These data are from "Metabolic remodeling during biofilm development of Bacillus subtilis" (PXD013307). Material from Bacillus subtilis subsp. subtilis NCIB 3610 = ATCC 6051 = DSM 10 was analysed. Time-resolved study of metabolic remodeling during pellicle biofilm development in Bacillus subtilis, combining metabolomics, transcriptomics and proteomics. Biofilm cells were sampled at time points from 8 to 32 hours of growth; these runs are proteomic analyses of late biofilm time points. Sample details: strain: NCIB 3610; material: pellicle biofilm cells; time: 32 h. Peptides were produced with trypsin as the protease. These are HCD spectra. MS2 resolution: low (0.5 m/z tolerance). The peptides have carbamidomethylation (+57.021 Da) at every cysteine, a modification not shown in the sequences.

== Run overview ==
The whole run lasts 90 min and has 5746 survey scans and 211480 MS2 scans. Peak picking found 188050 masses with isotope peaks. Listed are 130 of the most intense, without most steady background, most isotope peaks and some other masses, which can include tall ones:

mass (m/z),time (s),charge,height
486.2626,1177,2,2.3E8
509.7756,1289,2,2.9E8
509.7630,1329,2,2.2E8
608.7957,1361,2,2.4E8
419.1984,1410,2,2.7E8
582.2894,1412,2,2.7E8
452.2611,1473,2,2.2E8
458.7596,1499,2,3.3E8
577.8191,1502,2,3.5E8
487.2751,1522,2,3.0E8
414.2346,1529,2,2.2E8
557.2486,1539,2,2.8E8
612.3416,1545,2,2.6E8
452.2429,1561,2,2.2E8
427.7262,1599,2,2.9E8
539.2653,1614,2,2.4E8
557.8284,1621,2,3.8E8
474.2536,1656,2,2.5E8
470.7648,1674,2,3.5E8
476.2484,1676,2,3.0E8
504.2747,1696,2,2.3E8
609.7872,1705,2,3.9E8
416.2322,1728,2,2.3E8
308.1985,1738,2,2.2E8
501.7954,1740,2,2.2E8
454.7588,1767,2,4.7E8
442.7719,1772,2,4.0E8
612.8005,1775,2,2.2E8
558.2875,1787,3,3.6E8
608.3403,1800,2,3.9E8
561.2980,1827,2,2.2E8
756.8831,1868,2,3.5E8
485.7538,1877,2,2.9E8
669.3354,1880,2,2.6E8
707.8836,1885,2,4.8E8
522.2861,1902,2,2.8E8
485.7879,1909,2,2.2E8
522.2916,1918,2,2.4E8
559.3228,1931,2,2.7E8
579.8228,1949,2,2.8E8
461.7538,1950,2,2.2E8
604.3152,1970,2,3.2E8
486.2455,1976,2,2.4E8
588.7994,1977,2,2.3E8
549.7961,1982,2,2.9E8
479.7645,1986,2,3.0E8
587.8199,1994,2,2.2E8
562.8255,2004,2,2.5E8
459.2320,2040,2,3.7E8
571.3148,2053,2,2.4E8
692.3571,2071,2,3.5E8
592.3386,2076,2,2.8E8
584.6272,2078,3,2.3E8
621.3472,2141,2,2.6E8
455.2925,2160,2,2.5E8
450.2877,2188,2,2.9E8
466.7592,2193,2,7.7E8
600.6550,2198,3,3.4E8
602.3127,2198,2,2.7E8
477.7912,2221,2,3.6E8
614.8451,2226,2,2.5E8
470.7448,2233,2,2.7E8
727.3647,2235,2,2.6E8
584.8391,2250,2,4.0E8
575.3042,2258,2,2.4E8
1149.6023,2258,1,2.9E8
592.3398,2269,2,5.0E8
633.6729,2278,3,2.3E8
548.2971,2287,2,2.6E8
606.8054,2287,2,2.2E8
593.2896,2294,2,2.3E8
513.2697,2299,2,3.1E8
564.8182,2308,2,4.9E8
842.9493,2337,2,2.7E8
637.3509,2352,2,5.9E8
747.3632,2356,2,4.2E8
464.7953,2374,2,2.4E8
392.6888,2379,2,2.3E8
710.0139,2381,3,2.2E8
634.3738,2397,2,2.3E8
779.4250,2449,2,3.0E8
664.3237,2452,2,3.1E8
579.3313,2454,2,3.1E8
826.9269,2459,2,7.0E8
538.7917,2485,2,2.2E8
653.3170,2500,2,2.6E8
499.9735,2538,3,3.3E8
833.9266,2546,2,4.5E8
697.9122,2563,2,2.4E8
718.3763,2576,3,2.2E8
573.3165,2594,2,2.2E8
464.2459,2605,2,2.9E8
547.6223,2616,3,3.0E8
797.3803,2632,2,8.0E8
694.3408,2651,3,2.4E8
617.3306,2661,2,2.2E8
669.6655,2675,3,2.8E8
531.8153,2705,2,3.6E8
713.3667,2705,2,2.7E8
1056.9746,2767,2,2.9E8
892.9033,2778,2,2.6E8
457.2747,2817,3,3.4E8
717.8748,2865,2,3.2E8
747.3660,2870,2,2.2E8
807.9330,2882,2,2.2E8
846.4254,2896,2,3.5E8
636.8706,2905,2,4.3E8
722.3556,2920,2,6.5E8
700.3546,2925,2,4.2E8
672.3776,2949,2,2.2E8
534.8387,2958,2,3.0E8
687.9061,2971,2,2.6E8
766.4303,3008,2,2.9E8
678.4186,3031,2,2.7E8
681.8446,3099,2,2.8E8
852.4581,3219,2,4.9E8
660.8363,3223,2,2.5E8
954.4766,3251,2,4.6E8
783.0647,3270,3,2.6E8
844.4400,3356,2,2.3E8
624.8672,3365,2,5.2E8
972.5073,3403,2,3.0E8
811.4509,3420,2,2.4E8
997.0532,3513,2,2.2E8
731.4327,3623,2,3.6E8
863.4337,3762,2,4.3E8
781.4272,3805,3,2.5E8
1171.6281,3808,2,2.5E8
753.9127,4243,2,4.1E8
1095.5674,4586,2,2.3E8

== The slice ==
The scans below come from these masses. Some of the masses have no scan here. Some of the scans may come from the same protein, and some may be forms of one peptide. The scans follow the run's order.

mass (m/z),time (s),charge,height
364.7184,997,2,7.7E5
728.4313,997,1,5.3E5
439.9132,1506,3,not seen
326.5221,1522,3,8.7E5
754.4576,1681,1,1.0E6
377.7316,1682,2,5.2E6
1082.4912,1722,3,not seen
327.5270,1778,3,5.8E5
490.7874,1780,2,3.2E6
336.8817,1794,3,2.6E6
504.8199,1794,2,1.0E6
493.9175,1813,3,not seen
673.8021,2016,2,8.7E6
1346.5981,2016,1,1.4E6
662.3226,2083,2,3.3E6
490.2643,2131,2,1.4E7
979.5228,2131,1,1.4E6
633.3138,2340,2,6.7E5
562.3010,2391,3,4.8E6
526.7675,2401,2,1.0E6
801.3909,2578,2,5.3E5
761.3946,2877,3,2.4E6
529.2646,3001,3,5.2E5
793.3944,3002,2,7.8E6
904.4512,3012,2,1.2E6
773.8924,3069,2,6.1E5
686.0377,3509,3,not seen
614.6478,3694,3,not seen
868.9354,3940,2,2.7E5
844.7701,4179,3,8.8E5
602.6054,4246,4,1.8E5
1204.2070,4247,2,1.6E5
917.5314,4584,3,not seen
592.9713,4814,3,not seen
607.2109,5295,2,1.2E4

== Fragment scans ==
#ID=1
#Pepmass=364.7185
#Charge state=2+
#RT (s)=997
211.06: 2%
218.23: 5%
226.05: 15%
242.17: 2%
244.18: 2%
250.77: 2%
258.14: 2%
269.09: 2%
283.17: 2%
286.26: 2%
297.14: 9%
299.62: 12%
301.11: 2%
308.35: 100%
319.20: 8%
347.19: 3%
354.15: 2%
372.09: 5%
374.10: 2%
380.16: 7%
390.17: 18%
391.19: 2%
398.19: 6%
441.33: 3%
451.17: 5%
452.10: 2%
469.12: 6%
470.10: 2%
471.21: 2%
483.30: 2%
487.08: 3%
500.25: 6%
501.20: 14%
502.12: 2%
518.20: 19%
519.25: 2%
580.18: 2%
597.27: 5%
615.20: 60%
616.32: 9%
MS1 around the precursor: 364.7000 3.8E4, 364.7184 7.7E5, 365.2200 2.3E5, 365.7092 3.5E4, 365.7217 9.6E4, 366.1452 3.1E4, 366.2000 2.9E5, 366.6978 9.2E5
Peak labels:
211.06  b2+
218.23  y2+
301.11  y3-H2O+
308.35  y6++
319.20  y3+
372.09  y4-H2O+
390.17  y4+
391.19  y4+ 13C
500.25  y5-H2O+
501.20  y5-NH3+
502.12  y5-NH3+ 13C
518.20  y5+
519.25  y5+ 13C
597.27  y6-H2O+
615.20  y6+
616.32  y6+ 13C
First choice: IPQATAK
Est. probability: 0.90

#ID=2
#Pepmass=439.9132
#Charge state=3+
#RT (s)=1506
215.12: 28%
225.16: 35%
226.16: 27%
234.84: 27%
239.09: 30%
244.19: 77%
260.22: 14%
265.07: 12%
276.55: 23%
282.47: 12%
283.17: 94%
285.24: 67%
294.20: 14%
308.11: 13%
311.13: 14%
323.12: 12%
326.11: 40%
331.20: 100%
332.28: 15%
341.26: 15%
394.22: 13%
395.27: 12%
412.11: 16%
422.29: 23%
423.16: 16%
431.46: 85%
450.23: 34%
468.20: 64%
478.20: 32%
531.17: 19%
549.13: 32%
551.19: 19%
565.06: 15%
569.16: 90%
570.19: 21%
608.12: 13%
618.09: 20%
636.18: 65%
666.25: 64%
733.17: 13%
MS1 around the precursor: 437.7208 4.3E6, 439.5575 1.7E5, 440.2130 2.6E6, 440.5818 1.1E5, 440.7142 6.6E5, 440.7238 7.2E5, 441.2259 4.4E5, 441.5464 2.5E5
Peak labels: nothing assigned
First choice: unidentified

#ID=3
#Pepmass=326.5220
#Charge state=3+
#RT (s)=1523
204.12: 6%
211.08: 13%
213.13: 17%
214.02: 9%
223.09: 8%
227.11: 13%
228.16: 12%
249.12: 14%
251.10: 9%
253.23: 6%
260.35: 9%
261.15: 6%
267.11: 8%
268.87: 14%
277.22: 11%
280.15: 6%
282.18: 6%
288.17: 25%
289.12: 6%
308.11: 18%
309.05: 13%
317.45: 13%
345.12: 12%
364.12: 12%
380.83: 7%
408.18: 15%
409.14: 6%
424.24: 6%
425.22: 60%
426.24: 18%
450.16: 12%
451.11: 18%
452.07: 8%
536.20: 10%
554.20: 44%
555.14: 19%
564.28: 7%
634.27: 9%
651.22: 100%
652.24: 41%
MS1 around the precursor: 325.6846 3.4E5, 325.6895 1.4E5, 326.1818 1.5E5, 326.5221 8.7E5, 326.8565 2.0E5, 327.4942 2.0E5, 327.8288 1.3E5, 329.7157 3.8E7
Peak labels:
211.08  b2-NH3+
213.13  y3++ or b4++
251.10  y6+++
277.22  b5++
288.17  y2+
408.18  y3-NH3+
424.24  b4+
425.22  y3+
426.24  y3+ 13C
554.20  y4+
555.14  y4+ 13C
651.22  y5+
652.24  y5+ 13C
First choice: LNVPEHIR
Est. probability: 0.99

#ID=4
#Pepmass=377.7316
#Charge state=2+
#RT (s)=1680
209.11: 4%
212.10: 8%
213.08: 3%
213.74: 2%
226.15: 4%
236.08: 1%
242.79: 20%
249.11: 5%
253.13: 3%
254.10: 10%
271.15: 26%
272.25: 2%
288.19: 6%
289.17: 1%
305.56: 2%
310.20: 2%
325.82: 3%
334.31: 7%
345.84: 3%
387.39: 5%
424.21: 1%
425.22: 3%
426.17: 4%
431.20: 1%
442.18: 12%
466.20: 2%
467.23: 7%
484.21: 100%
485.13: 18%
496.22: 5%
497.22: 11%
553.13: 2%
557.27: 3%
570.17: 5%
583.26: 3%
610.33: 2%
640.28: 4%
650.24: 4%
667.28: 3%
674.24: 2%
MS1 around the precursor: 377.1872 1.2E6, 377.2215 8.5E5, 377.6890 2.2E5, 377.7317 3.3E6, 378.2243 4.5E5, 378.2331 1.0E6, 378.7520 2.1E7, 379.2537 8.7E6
Peak labels:
242.79  y4++
253.13  b3-H2O+
254.10  b3-NH3+
271.15  b3+
288.19  y2+
387.39  y3+
484.21  y4+
485.13  y4+ 13C
583.26  y5+
640.28  y6+
First choice: NGVPVLR
Est. probability: 0.99

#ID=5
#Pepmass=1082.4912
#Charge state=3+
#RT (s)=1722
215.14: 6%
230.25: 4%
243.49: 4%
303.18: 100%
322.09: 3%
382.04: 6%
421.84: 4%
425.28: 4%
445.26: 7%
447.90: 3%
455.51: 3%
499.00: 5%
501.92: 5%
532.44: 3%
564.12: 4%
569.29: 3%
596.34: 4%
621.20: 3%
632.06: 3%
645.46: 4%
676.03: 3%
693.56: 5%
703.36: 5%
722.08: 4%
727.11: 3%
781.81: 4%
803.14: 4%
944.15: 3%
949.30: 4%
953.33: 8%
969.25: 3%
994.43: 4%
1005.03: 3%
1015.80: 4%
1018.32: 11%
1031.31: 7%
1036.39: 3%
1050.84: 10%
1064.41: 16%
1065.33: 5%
Peak labels: nothing assigned
First choice: no confident match

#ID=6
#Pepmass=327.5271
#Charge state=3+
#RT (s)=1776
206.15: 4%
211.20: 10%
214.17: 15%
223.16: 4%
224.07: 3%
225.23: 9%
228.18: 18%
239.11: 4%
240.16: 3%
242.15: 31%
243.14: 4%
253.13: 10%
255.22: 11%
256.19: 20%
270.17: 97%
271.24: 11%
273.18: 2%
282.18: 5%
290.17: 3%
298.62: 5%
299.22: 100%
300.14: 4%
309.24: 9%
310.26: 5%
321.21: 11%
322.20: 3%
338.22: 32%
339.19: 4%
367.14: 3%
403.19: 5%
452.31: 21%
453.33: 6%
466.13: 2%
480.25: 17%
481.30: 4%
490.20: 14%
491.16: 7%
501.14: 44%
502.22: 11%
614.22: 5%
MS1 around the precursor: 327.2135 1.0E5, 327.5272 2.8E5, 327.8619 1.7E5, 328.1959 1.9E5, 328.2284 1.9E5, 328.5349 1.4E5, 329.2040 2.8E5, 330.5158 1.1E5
Peak labels:
242.15  a2+
253.13  b2-NH3+
270.17  b2+
338.22  y2+
367.14  b3+
480.25  b4+
481.30  b4+ 13C
501.14  y3+
502.22  y3+ 13C
614.22  y4+
First choice: RLPLYYR
Est. probability: 0.90

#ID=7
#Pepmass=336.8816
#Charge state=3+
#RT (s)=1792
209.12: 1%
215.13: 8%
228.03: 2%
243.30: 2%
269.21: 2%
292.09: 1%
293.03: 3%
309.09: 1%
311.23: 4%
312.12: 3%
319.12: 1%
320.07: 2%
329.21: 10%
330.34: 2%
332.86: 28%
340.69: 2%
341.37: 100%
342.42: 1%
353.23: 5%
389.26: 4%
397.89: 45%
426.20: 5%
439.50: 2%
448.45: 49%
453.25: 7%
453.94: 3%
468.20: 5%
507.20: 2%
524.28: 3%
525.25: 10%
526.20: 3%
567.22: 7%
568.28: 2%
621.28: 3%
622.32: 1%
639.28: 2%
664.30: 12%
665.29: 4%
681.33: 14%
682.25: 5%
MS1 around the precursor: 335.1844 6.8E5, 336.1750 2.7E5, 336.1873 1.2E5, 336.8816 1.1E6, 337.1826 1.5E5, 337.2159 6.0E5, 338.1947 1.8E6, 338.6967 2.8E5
Peak labels:
243.30  y4++
329.21  y3+
341.37  y6++
397.89  y7++
448.45  y8++
524.28  b5+
664.30  y6-NH3+
665.29  y6-NH3+ 13C
681.33  y6+
682.25  y6+ 13C
First choice: LTIPVRPGR
Est. probability: 0.99

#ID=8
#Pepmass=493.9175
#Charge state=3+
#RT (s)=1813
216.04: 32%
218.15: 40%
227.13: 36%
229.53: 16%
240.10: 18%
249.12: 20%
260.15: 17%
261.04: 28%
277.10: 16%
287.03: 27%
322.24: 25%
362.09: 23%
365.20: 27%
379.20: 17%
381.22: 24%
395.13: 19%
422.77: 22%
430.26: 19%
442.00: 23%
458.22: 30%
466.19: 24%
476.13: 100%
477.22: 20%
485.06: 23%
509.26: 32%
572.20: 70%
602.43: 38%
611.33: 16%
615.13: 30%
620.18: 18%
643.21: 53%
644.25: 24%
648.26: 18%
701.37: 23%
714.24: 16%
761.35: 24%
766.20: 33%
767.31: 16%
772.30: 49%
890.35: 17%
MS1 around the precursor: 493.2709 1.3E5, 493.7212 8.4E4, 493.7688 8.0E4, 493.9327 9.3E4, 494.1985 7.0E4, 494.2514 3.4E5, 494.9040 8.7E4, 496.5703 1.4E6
Peak labels:
229.53  b4++
260.15  a2+
261.04  y2+
287.03  b5++
322.24  b6++
362.09  y3+
458.22  b4+
509.26  y4+
572.20  b5+
620.18  y5-NH3+
643.21  b6+
644.25  b6+ 13C
714.24  b7+
766.20  y6+
767.31  y6+ 13C
890.35  y8-H2O+
First choice: RMGLNAAEQFTNK
Est. probability: 0.99

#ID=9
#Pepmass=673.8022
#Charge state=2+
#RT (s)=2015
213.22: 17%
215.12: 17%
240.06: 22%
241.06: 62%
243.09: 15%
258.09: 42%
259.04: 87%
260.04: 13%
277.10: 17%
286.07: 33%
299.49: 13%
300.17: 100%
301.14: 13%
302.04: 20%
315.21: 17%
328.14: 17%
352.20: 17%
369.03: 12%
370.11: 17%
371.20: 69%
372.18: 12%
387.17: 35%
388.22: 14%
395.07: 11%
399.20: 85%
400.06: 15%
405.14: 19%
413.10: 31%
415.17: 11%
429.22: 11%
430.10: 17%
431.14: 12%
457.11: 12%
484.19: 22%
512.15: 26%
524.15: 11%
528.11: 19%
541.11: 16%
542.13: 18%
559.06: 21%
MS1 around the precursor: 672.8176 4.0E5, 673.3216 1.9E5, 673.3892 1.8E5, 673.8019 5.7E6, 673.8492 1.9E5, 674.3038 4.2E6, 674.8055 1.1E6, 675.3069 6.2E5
Peak labels:
277.10  y2+
300.17  b3+
371.20  a4+
399.20  b4+
400.06  b4+ 13C
405.14  y3+
First choice: LADVIEDGEQEE
Est. probability: 0.90

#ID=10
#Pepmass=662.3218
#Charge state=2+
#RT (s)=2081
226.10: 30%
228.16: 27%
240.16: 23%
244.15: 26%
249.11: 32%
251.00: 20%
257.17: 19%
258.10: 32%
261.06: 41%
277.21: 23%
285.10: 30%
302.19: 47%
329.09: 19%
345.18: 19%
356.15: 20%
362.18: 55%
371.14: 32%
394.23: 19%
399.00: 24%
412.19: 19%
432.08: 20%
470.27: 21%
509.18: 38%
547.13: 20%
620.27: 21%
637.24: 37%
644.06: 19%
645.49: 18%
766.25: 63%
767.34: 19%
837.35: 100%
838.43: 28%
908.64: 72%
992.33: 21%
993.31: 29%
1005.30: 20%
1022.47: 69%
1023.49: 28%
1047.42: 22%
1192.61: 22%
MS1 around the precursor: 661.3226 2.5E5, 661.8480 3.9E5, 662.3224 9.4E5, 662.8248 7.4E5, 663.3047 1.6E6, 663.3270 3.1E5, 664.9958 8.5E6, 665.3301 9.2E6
Against scan 8, the neutral mass is about 156.10 Da lighter. The peaks in common include scan 8's y2+, y3+, y4+ and y6+. Moved by the same mass: that scan's b4+ to 302.19 (b3+ here).
Peak labels:
244.15  y2-NH3+
261.06  y2+
302.19  b3+
345.18  y3-NH3+
362.18  y3+
399.00  b4-NH3+
470.27  b5-NH3+
509.18  y4+
620.27  y5-NH3+
637.24  y5+
766.25  y6+
767.34  y6+ 13C
837.35  y7+
838.43  y7+ 13C
908.64  y8+
1022.47  y9+
1023.49  y9+ 13C
1192.61  y11+
First choice: MGLNAAEQFTNK
Est. probability: 0.99

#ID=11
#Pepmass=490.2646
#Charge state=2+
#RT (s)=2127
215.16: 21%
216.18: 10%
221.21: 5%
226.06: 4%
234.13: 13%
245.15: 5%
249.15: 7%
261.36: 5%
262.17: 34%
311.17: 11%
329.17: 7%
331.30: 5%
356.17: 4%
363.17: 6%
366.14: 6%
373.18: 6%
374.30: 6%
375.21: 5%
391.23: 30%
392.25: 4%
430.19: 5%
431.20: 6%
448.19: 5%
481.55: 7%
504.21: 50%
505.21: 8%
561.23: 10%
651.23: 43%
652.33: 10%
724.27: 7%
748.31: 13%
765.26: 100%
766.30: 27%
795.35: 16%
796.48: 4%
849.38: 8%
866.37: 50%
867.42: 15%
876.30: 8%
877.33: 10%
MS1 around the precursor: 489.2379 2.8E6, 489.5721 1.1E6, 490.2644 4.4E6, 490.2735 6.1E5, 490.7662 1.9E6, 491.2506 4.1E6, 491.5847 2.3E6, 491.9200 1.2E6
Peak labels:
215.16  b2+
245.15  y2-NH3+
262.17  y2+
311.17  b3-H2O+
329.17  b3+
373.18  y3-H2O+
391.23  y3+
392.25  y3+ 13C
448.19  a4+
504.21  y4+
505.21  y4+ 13C
561.23  a5+
651.23  y5+
652.33  y5+ 13C
748.31  y6-NH3+
765.26  y6+
766.30  y6+ 13C
849.38  y7-NH3+
866.37  y7+
867.42  y7+ 13C
First choice: LTNFLESR
Est. probability: 0.99

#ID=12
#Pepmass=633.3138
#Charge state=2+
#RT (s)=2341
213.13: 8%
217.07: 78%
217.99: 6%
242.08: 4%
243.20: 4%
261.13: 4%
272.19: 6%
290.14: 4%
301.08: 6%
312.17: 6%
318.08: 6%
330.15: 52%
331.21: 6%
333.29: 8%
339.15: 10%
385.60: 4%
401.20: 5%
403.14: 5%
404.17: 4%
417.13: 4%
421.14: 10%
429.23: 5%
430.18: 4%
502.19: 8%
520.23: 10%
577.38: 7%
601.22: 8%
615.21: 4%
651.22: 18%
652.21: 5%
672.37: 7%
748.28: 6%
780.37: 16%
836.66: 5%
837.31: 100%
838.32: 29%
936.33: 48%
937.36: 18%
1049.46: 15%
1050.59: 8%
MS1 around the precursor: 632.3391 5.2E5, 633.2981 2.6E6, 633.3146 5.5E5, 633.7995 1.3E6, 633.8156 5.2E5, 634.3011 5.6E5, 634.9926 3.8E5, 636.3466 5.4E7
Peak labels:
272.19  y2+
301.08  y5++
312.17  b3-H2O+
330.15  b3+
403.14  y3+
417.13  b4+
502.19  y4+
601.22  y5+
748.28  y6+
936.33  y8+
937.36  y8+ 13C
First choice: EAESTFVVMPR
Est. probability: 0.99

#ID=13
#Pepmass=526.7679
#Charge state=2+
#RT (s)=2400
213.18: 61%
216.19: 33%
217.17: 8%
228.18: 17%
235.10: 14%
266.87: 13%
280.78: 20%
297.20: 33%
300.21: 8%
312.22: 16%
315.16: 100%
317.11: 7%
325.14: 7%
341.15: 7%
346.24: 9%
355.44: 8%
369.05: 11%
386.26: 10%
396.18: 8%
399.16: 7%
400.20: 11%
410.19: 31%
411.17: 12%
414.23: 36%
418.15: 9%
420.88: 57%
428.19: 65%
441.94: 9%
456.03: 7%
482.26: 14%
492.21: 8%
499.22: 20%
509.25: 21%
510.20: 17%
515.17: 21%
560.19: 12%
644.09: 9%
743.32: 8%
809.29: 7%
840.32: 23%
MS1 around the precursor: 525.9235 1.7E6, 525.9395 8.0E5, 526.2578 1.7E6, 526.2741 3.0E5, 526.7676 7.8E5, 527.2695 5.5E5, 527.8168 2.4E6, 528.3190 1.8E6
Peak labels:
213.18  b2+
400.20  y3-H2O+
418.15  y3+
420.88  y7++
515.17  y4+
644.09  y5+
743.32  y6+
840.32  y7+
First choice: VLPVEPHMM
Est. probability: 0.99

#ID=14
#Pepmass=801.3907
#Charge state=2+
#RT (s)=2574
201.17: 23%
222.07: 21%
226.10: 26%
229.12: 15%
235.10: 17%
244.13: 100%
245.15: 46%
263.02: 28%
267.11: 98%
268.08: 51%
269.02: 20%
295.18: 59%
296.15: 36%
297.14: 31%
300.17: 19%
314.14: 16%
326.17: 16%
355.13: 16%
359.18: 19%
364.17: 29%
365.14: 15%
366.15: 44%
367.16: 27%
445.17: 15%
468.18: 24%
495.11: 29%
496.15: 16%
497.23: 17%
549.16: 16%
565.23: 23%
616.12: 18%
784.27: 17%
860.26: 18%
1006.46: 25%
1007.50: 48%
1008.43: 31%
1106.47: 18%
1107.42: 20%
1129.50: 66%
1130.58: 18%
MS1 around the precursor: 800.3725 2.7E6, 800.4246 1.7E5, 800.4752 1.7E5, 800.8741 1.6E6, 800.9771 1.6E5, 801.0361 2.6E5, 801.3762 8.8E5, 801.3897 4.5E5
Peak labels:
235.10  a2+
263.02  b2+
445.17  a4+
549.16  y5+
565.23  y10++
1129.50  y10+
1130.58  y10+ 13C
First choice: DM[Oxidation]PIPQELIDASEK
Est. probability: 0.60

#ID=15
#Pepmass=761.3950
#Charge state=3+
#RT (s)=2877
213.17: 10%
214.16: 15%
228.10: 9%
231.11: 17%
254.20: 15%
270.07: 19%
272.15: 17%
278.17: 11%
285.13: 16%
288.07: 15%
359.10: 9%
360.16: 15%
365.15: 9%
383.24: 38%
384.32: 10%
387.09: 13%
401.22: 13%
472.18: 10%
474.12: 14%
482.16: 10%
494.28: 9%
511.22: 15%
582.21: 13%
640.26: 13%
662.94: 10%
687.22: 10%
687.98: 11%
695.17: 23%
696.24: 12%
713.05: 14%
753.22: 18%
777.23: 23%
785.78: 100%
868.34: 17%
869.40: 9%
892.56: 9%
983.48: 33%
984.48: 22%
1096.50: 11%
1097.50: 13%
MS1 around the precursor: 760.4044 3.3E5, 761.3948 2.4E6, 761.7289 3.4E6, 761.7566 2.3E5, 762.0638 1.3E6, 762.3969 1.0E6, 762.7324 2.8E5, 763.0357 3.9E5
Peak labels:
228.10  y2-H2O+
272.15  b3+
365.15  y3-H2O+
383.24  y3+
384.32  y3+ 13C
401.22  b4+
472.18  a5+
482.16  b5-H2O+
494.28  y4-NH3+
511.22  y4+
640.26  y5+
687.22  y11++
753.22  y6+
785.78  y13++
868.34  y7+
869.40  y7+ 13C
983.48  y8+
984.48  y8+ 13C
1096.50  y9+
First choice: IGTEVGGVPVYNLDDLEQHVK
Est. probability: 0.99

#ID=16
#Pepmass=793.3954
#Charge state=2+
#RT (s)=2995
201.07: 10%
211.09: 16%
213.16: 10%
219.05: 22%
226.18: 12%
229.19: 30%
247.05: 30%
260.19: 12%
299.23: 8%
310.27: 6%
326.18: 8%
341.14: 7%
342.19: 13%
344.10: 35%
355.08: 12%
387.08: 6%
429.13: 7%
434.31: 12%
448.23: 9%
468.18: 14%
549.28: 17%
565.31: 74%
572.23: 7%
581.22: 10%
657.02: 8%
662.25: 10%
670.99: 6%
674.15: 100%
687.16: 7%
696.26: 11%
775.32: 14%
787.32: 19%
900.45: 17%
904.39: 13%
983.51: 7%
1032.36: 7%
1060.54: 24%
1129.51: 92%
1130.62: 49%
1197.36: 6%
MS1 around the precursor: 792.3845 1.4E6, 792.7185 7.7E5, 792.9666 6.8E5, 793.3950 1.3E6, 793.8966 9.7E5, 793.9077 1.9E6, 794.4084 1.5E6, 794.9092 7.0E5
Peak labels:
219.05  a2+
247.05  b2+
326.18  b3-H2O+
344.10  b3+
429.13  a4+
434.31  y4+
549.28  y5+
565.31  y10++
662.25  y6+
775.32  y7+
904.39  y8+
1032.36  y9+
1129.51  y10+
1130.62  y10+ 13C
First choice: DMPIPQELIDASEK
Est. probability: 0.99

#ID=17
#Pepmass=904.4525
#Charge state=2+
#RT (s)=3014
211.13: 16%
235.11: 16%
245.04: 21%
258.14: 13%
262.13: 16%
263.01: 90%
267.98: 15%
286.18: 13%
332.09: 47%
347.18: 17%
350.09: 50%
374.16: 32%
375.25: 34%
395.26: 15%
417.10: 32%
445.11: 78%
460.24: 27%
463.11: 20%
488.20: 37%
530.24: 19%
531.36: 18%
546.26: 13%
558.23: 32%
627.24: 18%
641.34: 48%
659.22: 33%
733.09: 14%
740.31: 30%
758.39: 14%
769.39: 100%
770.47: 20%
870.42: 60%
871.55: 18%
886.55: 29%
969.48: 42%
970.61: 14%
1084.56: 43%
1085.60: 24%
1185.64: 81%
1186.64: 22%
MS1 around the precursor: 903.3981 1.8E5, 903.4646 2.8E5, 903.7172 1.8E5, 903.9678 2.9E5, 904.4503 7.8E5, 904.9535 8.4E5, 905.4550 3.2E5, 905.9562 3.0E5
Peak labels:
235.11  a2+
245.04  y2-NH3+ or b2-H2O+
262.13  y2+
263.01  b2+
332.09  b3-H2O+
350.09  b3+
375.25  y3+
445.11  b4-H2O+
463.11  b4+
488.20  y4+
769.39  y7+
770.47  y7+ 13C
870.42  y8+
871.55  y8+ 13C
969.48  y9+
970.61  y9+ 13C
1084.56  y10+
1085.60  y10+ 13C
1185.64  y11+
1186.64  y11+ 13C
First choice: M[Oxidation]DSLCTDVTPAIILSR
Est. probability: 0.99

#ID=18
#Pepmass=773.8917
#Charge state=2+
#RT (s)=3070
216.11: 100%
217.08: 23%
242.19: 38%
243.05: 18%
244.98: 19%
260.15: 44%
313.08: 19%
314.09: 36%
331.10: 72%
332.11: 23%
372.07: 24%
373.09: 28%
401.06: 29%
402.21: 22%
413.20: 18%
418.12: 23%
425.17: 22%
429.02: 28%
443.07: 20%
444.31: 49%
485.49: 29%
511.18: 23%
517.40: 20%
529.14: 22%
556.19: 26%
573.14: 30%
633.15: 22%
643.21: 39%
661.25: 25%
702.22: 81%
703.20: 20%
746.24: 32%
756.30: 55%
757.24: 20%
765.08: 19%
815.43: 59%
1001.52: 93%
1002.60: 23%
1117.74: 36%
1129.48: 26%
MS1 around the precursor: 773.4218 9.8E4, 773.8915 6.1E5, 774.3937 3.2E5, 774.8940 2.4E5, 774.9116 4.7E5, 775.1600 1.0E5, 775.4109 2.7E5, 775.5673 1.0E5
Peak labels:
216.11  b2+
242.19  y2-H2O+
260.15  y2+
313.08  b3-H2O+
314.09  b3-NH3+
331.10  b3+ or y3+
401.06  b4-NH3+
418.12  b4+
444.31  y4+
529.14  b5-NH3+
556.19  y5-NH3+ or y9-H2O++
702.22  y6+
703.20  y6+ 13C
765.08  precursor-H2O++
815.43  y7+
1001.52  y8+
1002.60  y8+ 13C
1129.48  y9+
First choice: NTDSQWIEELALK
Est. probability: 0.99

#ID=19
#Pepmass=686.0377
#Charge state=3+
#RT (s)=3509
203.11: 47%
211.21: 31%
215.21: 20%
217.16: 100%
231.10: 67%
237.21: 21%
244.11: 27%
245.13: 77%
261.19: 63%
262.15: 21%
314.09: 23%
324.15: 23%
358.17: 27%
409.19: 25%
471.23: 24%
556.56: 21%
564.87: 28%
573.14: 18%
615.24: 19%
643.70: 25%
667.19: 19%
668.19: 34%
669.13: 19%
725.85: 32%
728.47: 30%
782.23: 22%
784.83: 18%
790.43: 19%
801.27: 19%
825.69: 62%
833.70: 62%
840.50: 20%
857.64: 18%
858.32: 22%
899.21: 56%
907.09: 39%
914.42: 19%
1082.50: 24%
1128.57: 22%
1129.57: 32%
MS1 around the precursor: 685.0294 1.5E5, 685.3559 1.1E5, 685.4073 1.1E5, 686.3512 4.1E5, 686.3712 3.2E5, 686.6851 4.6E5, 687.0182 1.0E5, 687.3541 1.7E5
Peak labels:
217.16  a2+
245.13  b2+
314.09  b3-H2O+
564.87  y11++
615.24  b6+
728.47  b7+
790.43  y7+
833.70  b17++
1128.57  y11+
First choice: DESVAILTVPAVAAQSITDR
Est. probability: 0.90

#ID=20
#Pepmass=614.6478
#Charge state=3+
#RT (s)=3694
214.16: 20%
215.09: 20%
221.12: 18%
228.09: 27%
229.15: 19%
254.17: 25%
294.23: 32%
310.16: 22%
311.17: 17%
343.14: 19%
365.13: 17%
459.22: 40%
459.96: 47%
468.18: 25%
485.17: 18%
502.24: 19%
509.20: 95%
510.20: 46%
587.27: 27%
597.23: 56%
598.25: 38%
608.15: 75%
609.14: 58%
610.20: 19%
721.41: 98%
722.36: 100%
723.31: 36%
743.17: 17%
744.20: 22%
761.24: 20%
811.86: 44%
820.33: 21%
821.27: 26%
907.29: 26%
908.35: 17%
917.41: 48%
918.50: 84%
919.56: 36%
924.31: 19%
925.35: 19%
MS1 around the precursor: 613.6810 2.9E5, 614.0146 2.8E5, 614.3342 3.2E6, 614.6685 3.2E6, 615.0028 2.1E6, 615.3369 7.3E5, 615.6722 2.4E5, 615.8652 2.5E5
Peak labels:
221.12  b2+
468.18  y11+++
597.23  y4+
811.86  y13++
First choice: GYGYNVDYLLSFFRK
Est. probability: 0.60

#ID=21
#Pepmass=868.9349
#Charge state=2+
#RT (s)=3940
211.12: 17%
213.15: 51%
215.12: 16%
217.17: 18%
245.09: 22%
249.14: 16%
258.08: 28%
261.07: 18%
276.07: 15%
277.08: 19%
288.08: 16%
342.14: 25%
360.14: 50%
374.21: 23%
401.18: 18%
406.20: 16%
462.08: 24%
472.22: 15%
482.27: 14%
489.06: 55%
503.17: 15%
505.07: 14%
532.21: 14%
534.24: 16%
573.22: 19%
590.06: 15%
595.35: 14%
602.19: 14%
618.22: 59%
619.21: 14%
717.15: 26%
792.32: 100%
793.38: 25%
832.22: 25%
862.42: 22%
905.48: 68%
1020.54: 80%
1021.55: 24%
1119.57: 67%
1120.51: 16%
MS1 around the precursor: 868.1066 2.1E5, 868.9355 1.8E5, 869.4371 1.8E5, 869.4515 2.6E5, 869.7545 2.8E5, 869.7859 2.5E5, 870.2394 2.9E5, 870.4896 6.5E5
Peak labels:
213.15  b2+
288.08  y2+
342.14  b3-H2O+
360.14  b3+
401.18  y3+
489.06  b4+
532.21  y4+
590.06  a5+
618.22  b5+
619.21  b5+ 13C
717.15  b6+
792.32  y6+
793.38  y6+ 13C
832.22  b7+
905.48  y7+
1020.54  y8+
1021.55  y8+ 13C
1119.57  y9+
1120.51  y9+ 13C
First choice: DPFEEVDLPYMLLR
Est. probability: 0.99

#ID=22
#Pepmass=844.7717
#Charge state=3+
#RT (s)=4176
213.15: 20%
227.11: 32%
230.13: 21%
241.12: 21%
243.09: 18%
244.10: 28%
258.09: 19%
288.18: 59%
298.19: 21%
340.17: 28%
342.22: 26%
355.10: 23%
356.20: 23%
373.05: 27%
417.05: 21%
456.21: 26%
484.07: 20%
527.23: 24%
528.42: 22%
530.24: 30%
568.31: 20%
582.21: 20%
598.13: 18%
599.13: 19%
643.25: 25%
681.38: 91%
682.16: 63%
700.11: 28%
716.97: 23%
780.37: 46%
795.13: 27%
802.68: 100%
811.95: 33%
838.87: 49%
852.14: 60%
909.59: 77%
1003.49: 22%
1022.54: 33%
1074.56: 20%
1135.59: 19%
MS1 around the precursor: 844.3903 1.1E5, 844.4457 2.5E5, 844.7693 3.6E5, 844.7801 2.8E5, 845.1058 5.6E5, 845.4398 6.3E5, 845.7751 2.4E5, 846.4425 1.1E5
Peak labels:
230.13  a2+
258.09  b2+
288.18  y2+
355.10  b3-H2O+
373.05  b3+
417.05  y3+
484.07  b4-NH3+
530.24  y4+
568.31  y9++ or y15+++
598.13  b5-H2O+
599.13  b5-NH3+
643.25  y5+
681.38  y11++
700.11  b6-NH3+
716.97  y12++
780.37  y6+
802.68  y14++
838.87  precursor-H2O+++
852.14  y15++
909.59  y7+
1022.54  y8+
1135.59  y9+
First choice: QEDQDTLVGNAPELIEHLLEIR
Est. probability: 0.99

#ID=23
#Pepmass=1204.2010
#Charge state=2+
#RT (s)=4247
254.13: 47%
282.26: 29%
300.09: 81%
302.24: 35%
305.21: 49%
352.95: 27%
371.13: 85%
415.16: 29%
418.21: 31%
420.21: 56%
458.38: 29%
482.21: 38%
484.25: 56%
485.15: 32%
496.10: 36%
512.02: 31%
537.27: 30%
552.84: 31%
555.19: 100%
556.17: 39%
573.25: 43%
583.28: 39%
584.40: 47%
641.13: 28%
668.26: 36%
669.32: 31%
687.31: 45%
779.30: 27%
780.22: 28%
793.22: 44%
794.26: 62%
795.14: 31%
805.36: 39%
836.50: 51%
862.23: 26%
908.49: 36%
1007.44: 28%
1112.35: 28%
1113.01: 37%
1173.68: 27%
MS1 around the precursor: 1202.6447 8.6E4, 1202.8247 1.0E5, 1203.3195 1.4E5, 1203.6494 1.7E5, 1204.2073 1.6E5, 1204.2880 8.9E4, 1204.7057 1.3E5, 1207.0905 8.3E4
Peak labels:
254.13  a3+
282.26  b3+
305.21  y3+
418.21  y4+
484.25  b5+
537.27  b6-H2O+
555.19  b6+
556.17  b6+ 13C
668.26  b7+
687.31  y7+
805.36  b8+
1112.35  y22++
1173.68  b12+
First choice: LAPTTAIHGVLVDIYGVGVLITGK
Est. probability: 0.90

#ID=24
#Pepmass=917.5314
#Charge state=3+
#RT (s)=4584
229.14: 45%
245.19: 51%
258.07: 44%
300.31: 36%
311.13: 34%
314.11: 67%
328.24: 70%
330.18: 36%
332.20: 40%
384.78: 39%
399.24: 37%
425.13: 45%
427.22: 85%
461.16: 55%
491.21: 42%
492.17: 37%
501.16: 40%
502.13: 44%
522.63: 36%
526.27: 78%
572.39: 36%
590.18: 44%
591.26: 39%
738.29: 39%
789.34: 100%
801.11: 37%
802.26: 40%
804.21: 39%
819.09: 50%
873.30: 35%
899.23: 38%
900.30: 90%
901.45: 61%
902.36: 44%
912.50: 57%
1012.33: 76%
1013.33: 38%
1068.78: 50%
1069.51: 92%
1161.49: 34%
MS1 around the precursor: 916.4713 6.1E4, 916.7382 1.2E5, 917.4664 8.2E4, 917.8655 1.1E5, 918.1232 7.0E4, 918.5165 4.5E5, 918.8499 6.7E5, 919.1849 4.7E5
Peak labels:
245.19  b2+
332.20  b3+
501.16  y5+
502.13  b5+
912.50  y18++
1012.33  y20++
1068.78  y21++
First choice: DESVAILTVPAVAAQSITDRLVALGIK
Est. probability: 0.75

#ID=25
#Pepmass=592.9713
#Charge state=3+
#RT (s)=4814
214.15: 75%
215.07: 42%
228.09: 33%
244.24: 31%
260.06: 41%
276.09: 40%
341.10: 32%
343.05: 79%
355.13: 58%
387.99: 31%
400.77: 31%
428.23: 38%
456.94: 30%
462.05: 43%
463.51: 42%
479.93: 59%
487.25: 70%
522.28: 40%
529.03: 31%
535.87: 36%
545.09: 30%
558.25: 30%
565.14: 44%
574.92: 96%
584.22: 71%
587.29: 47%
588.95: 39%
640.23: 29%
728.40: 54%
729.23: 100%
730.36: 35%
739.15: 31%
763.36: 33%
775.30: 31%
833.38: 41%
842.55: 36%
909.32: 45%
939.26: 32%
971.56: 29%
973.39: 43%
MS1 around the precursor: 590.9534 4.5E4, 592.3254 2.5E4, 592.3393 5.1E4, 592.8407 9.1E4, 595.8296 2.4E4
Peak labels: nothing assigned
First choice: not identified

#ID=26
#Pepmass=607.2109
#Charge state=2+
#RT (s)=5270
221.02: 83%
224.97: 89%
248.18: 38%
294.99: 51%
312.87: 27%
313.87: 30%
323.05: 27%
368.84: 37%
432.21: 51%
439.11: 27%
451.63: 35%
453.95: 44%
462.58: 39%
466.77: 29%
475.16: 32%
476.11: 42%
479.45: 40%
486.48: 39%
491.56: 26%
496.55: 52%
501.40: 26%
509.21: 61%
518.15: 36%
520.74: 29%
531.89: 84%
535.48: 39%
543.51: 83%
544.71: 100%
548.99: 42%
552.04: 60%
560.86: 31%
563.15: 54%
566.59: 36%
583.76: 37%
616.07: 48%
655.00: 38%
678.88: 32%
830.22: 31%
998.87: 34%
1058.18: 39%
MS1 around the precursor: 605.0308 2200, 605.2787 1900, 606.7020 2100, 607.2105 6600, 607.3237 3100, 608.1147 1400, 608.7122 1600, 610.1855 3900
Peak labels: nothing assigned
First choice: unassigned

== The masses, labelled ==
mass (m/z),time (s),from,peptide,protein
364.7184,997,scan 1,IPQATAK,rex
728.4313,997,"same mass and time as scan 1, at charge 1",IPQATAK,rex
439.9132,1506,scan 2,unknown,-
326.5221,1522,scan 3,LNVPEHIR,rex
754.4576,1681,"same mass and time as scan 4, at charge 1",NGVPVLR,hprK
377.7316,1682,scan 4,NGVPVLR,hprK
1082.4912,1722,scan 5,unknown,-
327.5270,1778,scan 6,RLPLYYR,rex
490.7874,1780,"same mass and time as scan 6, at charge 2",RLPLYYR,rex
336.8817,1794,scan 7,LTIPVRPGR,hprK
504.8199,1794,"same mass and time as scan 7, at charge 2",LTIPVRPGR,hprK
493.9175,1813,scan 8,RMGLNAAEQFTNK,hprK
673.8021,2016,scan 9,LADVIEDGEQEE,hprK
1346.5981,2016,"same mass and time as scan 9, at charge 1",LADVIEDGEQEE,hprK
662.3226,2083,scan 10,MGLNAAEQFTNK,hprK
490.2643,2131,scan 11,LTNFLESR,hprK
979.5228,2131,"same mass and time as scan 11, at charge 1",LTNFLESR,hprK
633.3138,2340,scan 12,EAESTFVVMPR,ypvA
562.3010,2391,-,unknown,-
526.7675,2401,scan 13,VLPVEPHMM,ypvA
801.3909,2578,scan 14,DM[Oxidation]PIPQELIDASEK (uncertain),"hprK, if the peptide is right"
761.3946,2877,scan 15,IGTEVGGVPVYNLDDLEQHVK,rex
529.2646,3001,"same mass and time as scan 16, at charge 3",DMPIPQELIDASEK,hprK
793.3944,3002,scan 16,DMPIPQELIDASEK,hprK
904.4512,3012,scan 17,M[Oxidation]DSLCTDVTPAIILSR,hprK
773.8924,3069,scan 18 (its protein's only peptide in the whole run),NTDSQWIEELALK,sigG (rests on one peptide)
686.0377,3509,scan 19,DESVAILTVPAVAAQSITDR,rex
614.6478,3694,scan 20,GYGYNVDYLLSFFRK (uncertain),"rex, if the peptide is right"
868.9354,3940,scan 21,DPFEEVDLPYMLLR,ypvA
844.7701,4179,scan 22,QEDQDTLVGNAPELIEHLLEIR,hprK
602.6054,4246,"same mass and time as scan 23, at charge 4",LAPTTAIHGVLVDIYGVGVLITGK,hprK
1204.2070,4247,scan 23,LAPTTAIHGVLVDIYGVGVLITGK,hprK
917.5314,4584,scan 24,DESVAILTVPAVAAQSITDRLVALGIK (uncertain),"rex, if the peptide is right"
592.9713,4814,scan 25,unknown,-
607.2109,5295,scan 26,unknown,-

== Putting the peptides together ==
- Scans 1, 3, 6, 15 and 19: 5 peptides of Redox-sensing transcriptional repressor Rex (rex, O05521). These scans cover residues 8-21, 124-164 and 181-188 of its 215 residues. Scans 20 and 24 may belong here too.
- Scans 4, 7, 8, 9, 10, 11, 16, 17, 22 and 23: 10 peptides of HPr kinase/phosphorylase (hprK, O34483). These scans cover residues 75-111, 123-154, 183-204, 261-269 and 286-310 of its 310 residues. Scan 14 may belong here too.
- Scans 12, 13 and 21: 3 peptides of Probable ATP-dependent helicase YpvA (ypvA, P50831). These scans cover residues 395-405, 584-597 and 633-641 of its 641 residues.